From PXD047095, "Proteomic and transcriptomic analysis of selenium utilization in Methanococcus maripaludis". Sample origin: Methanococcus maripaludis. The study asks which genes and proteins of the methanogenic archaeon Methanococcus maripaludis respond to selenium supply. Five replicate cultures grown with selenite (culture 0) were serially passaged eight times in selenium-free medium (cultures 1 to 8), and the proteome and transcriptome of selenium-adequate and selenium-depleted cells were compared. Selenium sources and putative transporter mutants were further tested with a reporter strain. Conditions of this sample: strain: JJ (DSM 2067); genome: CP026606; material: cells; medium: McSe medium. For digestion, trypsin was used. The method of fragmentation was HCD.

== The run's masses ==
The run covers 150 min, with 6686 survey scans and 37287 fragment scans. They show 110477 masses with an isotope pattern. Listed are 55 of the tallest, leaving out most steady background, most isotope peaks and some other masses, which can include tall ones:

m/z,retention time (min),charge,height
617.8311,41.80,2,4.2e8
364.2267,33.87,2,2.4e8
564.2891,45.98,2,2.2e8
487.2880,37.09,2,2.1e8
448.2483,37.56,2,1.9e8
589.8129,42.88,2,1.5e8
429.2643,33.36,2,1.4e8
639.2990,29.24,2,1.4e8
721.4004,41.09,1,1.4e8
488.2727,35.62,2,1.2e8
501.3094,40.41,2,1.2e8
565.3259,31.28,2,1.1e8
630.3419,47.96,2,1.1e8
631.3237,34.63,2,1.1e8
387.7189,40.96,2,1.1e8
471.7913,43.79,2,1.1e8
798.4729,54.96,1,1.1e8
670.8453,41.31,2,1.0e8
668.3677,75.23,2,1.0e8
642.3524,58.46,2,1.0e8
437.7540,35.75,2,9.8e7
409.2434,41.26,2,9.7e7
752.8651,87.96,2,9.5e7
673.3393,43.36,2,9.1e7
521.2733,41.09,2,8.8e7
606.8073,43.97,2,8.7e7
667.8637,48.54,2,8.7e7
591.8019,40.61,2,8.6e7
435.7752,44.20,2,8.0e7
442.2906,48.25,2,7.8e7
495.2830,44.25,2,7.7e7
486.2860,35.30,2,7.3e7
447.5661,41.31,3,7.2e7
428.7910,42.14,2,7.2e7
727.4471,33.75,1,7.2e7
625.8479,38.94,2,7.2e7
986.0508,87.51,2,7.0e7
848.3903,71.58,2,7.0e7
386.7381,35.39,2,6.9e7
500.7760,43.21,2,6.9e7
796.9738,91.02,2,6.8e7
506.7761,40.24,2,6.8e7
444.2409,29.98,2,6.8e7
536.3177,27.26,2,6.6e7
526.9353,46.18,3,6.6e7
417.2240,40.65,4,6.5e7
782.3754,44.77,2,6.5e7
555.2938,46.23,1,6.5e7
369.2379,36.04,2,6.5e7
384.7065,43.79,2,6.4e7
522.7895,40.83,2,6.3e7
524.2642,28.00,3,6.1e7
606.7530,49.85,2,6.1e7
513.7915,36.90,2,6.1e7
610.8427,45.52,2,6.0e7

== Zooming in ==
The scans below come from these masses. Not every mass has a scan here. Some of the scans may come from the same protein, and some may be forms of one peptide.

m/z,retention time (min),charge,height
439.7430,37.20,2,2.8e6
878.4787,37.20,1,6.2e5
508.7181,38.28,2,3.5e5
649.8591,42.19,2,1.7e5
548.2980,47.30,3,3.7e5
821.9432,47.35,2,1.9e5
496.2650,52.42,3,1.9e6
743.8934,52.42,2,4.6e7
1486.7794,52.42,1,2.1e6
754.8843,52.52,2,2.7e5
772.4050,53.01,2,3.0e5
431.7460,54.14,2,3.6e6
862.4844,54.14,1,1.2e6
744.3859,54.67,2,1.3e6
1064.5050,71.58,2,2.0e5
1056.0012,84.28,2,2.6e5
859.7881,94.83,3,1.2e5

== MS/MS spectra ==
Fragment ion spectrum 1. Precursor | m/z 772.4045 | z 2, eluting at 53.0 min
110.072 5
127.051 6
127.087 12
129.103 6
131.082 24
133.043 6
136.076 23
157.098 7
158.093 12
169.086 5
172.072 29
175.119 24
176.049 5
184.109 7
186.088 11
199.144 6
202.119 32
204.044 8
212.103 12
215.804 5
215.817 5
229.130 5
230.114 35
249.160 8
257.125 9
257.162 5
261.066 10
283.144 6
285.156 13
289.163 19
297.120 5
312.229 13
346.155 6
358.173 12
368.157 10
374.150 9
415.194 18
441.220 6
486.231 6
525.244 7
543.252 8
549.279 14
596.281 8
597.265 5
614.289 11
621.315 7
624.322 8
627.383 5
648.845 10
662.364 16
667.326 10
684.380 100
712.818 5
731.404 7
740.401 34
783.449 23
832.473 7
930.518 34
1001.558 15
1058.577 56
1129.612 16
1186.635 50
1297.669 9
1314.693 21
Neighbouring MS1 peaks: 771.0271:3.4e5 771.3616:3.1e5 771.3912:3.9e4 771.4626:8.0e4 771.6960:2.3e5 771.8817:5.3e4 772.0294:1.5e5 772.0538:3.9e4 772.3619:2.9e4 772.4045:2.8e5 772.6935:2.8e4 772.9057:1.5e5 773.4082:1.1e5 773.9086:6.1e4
Peak labels:
y1 +R: 175.119
y3 +GG: 289.163
y7: 684.380
y8 +V: 783.449
y9 +F: 930.518
y10 +A: 1001.558
y11 +G: 1058.577
y12 +A: 1129.612
y13 +G: 1186.635
y14 +Q: 1314.693
b2 +[Carbamidomethyl]-TA: 230.114
b3 +Q: 358.173
b4 +G: 415.194
b5 +A: 486.231
b6 +G: 543.252
b7 +A: 614.289
y1-17: 158.093
y14-17: 1297.669
b2-18: 212.103
b6-18: 525.244
b7-18: 596.281
b7-17: 597.265
a1: 131.082
a2: 202.119
int VG-28: 129.103
int VG: 157.098
int QG: 186.088
int AQG: 257.125
int AVGG: 285.156
Match: [Carbamidomethyl]-TAQGAGAFVPQAVGGR
Estimated confidence: likely
Protein: Large ribosomal subunit protein uL4 (rpl4, P60846), if the peptide is right

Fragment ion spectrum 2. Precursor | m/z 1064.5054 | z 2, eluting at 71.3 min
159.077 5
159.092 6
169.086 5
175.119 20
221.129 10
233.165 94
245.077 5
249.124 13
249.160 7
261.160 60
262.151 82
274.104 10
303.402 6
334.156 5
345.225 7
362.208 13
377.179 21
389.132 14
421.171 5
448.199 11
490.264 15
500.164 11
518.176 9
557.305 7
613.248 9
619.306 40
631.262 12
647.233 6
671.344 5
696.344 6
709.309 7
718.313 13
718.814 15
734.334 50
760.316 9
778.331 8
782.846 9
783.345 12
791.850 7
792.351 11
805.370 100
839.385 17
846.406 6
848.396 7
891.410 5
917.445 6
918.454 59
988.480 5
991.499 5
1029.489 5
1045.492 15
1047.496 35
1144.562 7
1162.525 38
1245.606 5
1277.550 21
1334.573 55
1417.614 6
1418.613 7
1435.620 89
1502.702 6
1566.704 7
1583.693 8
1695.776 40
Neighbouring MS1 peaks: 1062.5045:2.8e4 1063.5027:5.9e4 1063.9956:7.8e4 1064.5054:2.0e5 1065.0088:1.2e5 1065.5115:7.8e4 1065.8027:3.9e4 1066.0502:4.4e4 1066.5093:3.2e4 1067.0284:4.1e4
Peak labels:
y1 +R: 175.119
y3 +VA: 345.225
y5 +PD: 557.305
y6 +N: 671.344
y9 +STE: 988.480
y10 +G: 1045.492
y11 +V: 1144.562
y12 +T: 1245.606
y15 +SSM[Oxidation]: 1566.704
b2 +WF: 334.156
b3 +N: 448.199
y15-64: 1502.702
imm W: 159.092
Match: WFNISSM[Oxidation]TVGSTENPDVAR isolated at M+1
Estimated confidence: probable
Protein: Acetolactate synthase small subunit (ilvH, A0A2L1CA46)

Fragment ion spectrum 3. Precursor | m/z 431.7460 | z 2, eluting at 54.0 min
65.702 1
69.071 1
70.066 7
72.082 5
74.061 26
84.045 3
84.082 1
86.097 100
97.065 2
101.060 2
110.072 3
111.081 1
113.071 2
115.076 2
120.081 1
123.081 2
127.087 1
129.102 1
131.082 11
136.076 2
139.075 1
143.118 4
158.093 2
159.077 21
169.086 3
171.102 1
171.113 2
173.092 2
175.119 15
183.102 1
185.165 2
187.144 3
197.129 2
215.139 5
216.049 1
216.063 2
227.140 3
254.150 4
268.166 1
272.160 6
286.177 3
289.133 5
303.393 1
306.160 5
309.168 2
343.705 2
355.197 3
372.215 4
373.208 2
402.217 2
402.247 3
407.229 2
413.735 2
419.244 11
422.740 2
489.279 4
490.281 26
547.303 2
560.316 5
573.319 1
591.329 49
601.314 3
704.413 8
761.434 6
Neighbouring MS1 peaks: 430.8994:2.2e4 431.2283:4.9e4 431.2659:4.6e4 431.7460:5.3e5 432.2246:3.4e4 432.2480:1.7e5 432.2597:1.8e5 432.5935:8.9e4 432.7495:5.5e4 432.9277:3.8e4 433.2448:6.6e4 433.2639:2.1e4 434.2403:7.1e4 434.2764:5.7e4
Peak labels:
y1 +R: 175.119
y2 +M: 306.160
y3 +L: 419.244
y4 +A: 490.281
y5 +T: 591.329
y6 +L: 704.413
y7 +G: 761.434
b2 +TG: 159.077
b3 +L: 272.160
b4 +T: 373.208
y1-17: 158.093
y2-17: 289.133
y3-17: 402.217
y5-18: 573.319
y6-18^2+: 343.705
y7-18^2+: 372.215
b3-18: 254.150
b4-18: 355.197
a1: 74.061
a2: 131.082
precursor-18^2+: 422.740
int GL-28: 143.118
int GL: 171.113
int TA: 173.092
int LT-28: 187.144
int LT-18: 197.129
int LT: 215.139
int LTA-18: 268.166
int LTA: 286.177
imm L/I: 86.097
Match: TGLTALMR
Estimated confidence: confident
Protein: Acetolactate synthase small subunit (ilvH, A0A2L1CA46)

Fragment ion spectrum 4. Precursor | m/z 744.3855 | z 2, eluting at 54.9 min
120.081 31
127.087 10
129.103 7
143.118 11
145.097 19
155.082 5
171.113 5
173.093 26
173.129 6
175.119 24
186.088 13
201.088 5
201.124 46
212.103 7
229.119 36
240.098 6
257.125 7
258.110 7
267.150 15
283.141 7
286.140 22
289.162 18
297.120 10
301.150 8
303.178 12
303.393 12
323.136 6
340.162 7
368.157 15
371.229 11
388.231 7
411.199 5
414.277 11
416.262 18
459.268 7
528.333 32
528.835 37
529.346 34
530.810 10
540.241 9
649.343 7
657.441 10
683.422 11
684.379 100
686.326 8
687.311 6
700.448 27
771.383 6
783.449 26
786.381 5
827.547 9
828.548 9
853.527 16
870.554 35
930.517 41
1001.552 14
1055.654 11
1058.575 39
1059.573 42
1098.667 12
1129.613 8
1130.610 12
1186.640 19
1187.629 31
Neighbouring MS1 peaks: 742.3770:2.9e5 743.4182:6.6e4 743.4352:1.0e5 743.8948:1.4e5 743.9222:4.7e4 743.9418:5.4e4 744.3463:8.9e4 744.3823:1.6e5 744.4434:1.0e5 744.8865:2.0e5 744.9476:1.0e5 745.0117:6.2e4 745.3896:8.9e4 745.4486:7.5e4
Peak labels: none made
Match: unidentified

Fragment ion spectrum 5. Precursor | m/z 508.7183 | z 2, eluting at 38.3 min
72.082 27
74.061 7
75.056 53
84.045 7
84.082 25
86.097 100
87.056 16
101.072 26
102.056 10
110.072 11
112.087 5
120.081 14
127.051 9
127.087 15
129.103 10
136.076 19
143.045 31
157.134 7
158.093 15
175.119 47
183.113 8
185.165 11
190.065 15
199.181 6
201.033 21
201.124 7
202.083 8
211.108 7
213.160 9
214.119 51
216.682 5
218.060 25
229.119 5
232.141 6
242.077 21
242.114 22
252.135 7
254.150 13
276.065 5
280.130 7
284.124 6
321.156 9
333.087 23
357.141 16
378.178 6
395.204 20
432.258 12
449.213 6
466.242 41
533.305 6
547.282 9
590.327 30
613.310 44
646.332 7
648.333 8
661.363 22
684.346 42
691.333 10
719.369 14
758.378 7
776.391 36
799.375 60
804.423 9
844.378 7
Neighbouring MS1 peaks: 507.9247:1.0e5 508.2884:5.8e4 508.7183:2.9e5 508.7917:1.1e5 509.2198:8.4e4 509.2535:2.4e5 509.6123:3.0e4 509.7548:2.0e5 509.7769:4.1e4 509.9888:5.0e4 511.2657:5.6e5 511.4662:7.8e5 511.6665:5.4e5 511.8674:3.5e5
Peak labels:
y1 +R: 175.119
y3 +GY: 395.204
y4 +A: 466.242
y5 +F: 613.310
y6 +A: 684.346
y7 +D: 799.375
b2 +GC[Carbamidomethyl]: 218.060
b3 +D: 333.087
y1-17: 158.093
y2-17: 321.156
y3-17: 378.178
y4-17: 449.213
a2: 190.065
imm R-17: 112.087
imm F: 120.081
imm Y: 136.076
Match: GC[Carbamidomethyl]DAFAGYR
Estimated confidence: confident
Protein: Large ribosomal subunit protein uL4 (rpl4, P60846)

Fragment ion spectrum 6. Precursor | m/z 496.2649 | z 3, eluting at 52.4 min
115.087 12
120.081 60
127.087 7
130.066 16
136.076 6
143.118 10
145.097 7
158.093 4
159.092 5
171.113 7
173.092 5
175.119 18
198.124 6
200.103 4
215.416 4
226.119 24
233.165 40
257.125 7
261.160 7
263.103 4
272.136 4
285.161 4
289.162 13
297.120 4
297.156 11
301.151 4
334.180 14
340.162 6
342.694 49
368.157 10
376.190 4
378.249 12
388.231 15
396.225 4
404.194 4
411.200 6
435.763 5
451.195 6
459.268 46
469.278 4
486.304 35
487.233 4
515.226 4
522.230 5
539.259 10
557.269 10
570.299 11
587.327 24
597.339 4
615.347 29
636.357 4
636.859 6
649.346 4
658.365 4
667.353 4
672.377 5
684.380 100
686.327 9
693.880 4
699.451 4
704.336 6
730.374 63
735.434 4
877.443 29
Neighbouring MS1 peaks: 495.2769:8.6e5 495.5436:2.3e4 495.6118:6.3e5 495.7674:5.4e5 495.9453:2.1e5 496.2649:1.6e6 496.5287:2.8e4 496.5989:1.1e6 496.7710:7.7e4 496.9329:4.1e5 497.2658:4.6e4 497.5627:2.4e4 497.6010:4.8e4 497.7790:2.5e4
Peak labels:
y1 +R: 175.119
y3 +GG: 289.162
y4 +V: 388.231
y5 +A: 459.268
y6 +Q: 587.327
y7 +P: 684.380
y7^2+: 342.694
b2 +TA: 173.092
b3 +Q: 301.151
b7: 557.269
b8 +F: 704.336
y1-17: 158.093
y3-17: 272.136
y6-17: 570.299
y7-17: 667.353
y7-17^2+: 334.180
b4-18: 340.162
b5-18: 411.200
b7-18: 539.259
b8-18: 686.327
a2: 145.097
int AV-28: 143.118
int AV: 171.113
int PQ-28: 198.124
int AQ: 200.103
int PQ: 226.119
int AQG: 257.125
int PQA: 297.156
int VPQA: 396.225
imm F: 120.081
Match: TAQGAGAFVPQAVGGR
Estimated confidence: confident
Protein: Large ribosomal subunit protein uL4 (rpl4, P60846)

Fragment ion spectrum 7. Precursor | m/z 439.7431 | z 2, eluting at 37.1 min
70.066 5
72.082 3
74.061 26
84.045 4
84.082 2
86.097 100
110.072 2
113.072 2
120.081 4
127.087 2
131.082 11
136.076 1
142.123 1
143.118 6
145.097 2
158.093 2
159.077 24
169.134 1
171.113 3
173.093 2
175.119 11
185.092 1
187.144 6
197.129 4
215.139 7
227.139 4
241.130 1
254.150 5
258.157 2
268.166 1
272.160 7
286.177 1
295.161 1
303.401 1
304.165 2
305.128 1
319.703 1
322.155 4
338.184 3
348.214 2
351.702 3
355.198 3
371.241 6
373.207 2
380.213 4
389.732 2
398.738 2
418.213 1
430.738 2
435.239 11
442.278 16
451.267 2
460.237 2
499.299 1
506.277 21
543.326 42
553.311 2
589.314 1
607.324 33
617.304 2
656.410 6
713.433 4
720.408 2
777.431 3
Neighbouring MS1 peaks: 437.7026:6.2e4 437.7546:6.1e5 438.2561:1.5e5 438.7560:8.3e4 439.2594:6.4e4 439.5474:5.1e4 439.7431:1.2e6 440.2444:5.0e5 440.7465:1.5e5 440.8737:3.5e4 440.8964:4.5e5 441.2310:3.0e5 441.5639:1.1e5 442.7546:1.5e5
Relative to scan 3, the neutral mass is about 15.99 Da heavier. Recurring here: that scan's b2, b3, b4 and y1. Shifted by that mass: that scan's y2 to 322.155, y3 to 435.239, y4 to 506.277, y5 to 607.324, y6 to 720.408.
Peak labels:
y1 +R: 175.119
y2 +M[Oxidation]: 322.155
y3 +L: 435.239
y4 +A: 506.277
y5 +T: 607.324
y5^2+: 304.165
y6 +L: 720.408
y7 +G: 777.431
b2 +TG: 159.077
b3 +L: 272.160
b4 +T: 373.207
y1-17: 158.093
y2-64: 258.157
y2-17: 305.128
y3-64: 371.241
y3-17: 418.213
y4-64: 442.278
y5-64: 543.326
y5-18: 589.314
y5-18^2+: 295.161
y6-64: 656.410
y6-18^2+: 351.702
y7-64: 713.433
y7-18^2+: 380.213
b3-18: 254.150
b4-18: 355.198
a1: 74.061
a2: 131.082
precursor-18^2+: 430.738
int GL-28: 143.118
int TA-28: 145.097
int GL: 171.113
int TA: 173.093
int LT-28: 187.144
int LT-18: 197.129
int LT: 215.139
int LTA-18: 268.166
int LTA: 286.177
imm L/I: 86.097
Match: TGLTALM[Oxidation]R
Estimated confidence: confident
Protein: Acetolactate synthase small subunit (ilvH, A0A2L1CA46)

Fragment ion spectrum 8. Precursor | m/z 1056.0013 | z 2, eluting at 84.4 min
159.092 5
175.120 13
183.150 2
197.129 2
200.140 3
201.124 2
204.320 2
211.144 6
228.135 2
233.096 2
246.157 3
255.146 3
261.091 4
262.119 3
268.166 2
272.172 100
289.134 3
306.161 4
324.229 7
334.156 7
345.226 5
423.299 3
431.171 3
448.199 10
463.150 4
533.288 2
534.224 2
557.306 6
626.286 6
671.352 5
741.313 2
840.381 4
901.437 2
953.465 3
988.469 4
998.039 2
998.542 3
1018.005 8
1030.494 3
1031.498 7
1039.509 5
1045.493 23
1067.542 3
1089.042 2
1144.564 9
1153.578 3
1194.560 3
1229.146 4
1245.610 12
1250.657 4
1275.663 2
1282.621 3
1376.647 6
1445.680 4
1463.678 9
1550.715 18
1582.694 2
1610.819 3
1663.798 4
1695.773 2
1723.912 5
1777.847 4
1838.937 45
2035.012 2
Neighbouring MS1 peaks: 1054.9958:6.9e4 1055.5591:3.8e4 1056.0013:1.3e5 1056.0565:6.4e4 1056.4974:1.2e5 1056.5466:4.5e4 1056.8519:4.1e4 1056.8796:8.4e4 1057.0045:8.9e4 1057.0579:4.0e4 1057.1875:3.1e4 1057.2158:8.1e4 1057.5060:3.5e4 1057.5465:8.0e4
Peak labels:
y1 +R: 175.120
y2 +A: 246.157
y3 +V: 345.226
y5 +PD: 557.306
y6 +N: 671.352
y8 +TE: 901.437
y9 +S: 988.469
y10 +G: 1045.493
y11 +V: 1144.564
y12 +T: 1245.610
y13 +M: 1376.647
y14 +S: 1463.678
y15 +S: 1550.715
y16 +I: 1663.798
y17 +N: 1777.847
b2 +WF: 334.156
b3 +N: 448.199
y14-18: 1445.680
b3-17: 431.171
a2: 306.161
imm W: 159.092
Match: WFNISSMTVGSTENPDVAR
Estimated confidence: confident
Protein: Acetolactate synthase small subunit (ilvH, A0A2L1CA46)

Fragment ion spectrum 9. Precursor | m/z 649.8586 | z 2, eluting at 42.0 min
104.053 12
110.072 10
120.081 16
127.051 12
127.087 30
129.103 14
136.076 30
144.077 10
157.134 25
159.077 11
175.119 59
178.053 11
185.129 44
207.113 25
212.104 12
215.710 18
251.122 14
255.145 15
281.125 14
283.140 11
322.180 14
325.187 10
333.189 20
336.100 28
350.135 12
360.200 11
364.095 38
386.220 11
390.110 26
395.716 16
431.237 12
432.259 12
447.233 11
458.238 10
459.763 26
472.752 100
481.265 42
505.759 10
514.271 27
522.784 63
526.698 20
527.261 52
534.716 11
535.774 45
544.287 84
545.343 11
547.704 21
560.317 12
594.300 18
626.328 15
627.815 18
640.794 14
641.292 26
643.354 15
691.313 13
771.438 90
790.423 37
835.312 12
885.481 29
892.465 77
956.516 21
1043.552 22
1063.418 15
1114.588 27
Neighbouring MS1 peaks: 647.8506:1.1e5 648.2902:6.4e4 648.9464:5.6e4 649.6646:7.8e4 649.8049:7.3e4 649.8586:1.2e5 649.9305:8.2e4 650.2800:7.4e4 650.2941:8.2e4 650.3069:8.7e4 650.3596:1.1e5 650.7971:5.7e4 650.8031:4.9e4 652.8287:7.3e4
Peak labels:
y1 +R: 175.119
y3 +SA: 333.189
y4 +V: 432.259
y5 +I: 545.343
y7 +PE: 771.438
y7^2+: 386.220
y8 +N: 885.481
y9 +A: 956.516
y10 +S: 1043.552
y11 +A: 1114.588
b2 +IA: 185.129
b4-18: 325.187
a2: 157.134
int ANP: 283.140
Match: IAASANPEIVSAR
Estimated confidence: confident
Protein: Large ribosomal subunit protein uL4 (rpl4, P60846)

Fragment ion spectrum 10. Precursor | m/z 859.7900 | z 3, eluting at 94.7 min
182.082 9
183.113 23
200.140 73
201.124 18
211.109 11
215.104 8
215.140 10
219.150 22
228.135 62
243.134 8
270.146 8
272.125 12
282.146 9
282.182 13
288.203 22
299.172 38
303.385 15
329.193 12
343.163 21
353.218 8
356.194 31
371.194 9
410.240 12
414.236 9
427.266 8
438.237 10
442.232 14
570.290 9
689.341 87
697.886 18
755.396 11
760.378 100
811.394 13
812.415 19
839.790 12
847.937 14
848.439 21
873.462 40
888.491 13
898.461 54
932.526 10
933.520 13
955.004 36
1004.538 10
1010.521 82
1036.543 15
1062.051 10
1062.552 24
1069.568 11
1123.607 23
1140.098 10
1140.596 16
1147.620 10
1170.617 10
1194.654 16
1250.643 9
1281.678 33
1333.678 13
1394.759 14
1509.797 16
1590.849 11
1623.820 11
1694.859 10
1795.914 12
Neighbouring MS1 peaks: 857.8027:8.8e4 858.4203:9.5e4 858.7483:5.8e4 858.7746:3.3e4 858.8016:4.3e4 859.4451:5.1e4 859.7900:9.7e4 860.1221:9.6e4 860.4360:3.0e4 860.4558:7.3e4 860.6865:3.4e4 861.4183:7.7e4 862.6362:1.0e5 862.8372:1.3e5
Peak labels:
y7: 689.341
y8 +A: 760.378
y9 +I: 873.462
y10 +H: 1010.521
y11 +I: 1123.607
y13 +SA: 1281.678
y14 +L: 1394.759
y14^2+: 697.886
y15 +D: 1509.797
y15^2+: 755.396
y16 +N: 1623.820
y16^2+: 812.415
y17 +A: 1694.859
y17^2+: 847.937
y18 +T: 1795.914
y18^2+: 898.461
y19^2+ +I: 955.004
y20^2+ +V: 1004.538
y21^2+ +D: 1062.051
y23^2+ +GV: 1140.098
b2 +NL: 228.135
b3 +A: 299.172
b4 +G: 356.194
b6 +VD: 570.290
b2-17: 211.109
b3-17: 282.146
b5-17: 438.237
a2: 200.140
int LS-18: 183.113
int LS: 201.124
int VD: 215.104
int IT: 215.140
int GVD: 272.125
int IAP: 282.182
int NDL: 343.163
int GVDV: 371.194
y17^2+ iso1: 848.439
y21^2+ iso1: 1062.552
y23^2+ iso1: 1140.596
Match: NLAGVDVITANDLSAIHIAPGTMAGR
Estimated confidence: confident
Protein: Large ribosomal subunit protein uL4 (rpl4, P60846)

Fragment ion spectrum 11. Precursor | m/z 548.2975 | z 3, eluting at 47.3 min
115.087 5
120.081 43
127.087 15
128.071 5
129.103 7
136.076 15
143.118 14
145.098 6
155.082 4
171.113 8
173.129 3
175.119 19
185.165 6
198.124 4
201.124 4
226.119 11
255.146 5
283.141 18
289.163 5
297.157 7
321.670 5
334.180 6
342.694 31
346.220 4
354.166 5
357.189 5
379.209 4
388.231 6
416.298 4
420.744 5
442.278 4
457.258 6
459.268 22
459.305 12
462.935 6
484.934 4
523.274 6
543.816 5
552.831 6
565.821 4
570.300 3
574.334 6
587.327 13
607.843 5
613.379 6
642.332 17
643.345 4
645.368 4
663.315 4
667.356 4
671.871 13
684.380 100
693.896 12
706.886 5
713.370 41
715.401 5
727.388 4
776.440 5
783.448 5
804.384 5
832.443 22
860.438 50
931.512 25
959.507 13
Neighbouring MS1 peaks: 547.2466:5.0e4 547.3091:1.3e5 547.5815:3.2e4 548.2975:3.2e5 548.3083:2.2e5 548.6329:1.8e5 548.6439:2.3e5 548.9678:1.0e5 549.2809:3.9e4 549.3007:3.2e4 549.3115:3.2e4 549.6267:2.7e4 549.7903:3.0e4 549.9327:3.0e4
Compared with scan 6, the neutral mass is about 156.10 Da heavier. The peaks in common include scan 6's y1, y3, y4, y5, y6, y7 and y7^2+. Moved by the same mass: that scan's b3 to 457.258 (b4 here), b7 to 713.370 (b8 here), b8 to 860.438 (b9 here).
Peak labels:
y1 +R: 175.119
y3 +GG: 289.163
y4 +V: 388.231
y5 +A: 459.268
y6 +Q: 587.327
y7 +P: 684.380
y7^2+: 342.694
y8 +V: 783.448
b4: 457.258
b7 +GAG: 642.332
b7^2+: 321.670
b8 +A: 713.370
b8^2+: 357.189
b9 +F: 860.438
b10 +V: 959.507
y6-17: 570.300
y7-17: 667.356
y7-17^2+: 334.180
a9: 832.443
a10: 931.512
int AV-28: 143.118
int AV: 171.113
int PQ-28: 198.124
int PQ: 226.119
int PQA: 297.157
imm F: 120.081
Match: RTAQGAGAFVPQAVGGR
Estimated confidence: confident
Protein: Large ribosomal subunit protein uL4 (rpl4, P60846)

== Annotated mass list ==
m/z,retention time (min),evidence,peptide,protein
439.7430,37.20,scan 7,TGLTALM[Oxidation]R,ilvH
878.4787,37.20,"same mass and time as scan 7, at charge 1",TGLTALM[Oxidation]R,ilvH
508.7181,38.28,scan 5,GC[Carbamidomethyl]DAFAGYR,rpl4
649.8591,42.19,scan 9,IAASANPEIVSAR,rpl4
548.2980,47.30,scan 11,RTAQGAGAFVPQAVGGR,rpl4
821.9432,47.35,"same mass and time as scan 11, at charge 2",RTAQGAGAFVPQAVGGR,rpl4
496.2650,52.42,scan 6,TAQGAGAFVPQAVGGR,rpl4
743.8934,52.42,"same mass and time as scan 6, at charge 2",TAQGAGAFVPQAVGGR,rpl4
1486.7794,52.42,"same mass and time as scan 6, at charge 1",TAQGAGAFVPQAVGGR,rpl4
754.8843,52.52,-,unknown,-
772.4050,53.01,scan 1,[Carbamidomethyl]-TAQGAGAFVPQAVGGR (uncertain),"rpl4, if the peptide is right"
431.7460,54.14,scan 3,TGLTALMR,ilvH
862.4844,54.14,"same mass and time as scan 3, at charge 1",TGLTALMR,ilvH
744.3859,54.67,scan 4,unknown,-
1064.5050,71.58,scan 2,WFNISSM[Oxidation]TVGSTENPDVAR isolated at M+1,ilvH
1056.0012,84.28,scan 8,WFNISSMTVGSTENPDVAR,ilvH
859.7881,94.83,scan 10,NLAGVDVITANDLSAIHIAPGTMAGR,rpl4

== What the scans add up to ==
- Scans 2, 3, 7 and 8: 2 peptides of Acetolactate synthase small subunit (ilvH, A0A2L1CA46). These scans cover residues 32-50 and 155-162 of its 172 residues.
- Scans 5, 6, 9, 10 and 11: 5 peptides of Large ribosomal subunit protein uL4 (rpl4, P60846). These scans cover residues 47-55, 72-88, 116-128 and 211-236 of its 252 residues. Scan 1 may belong here too.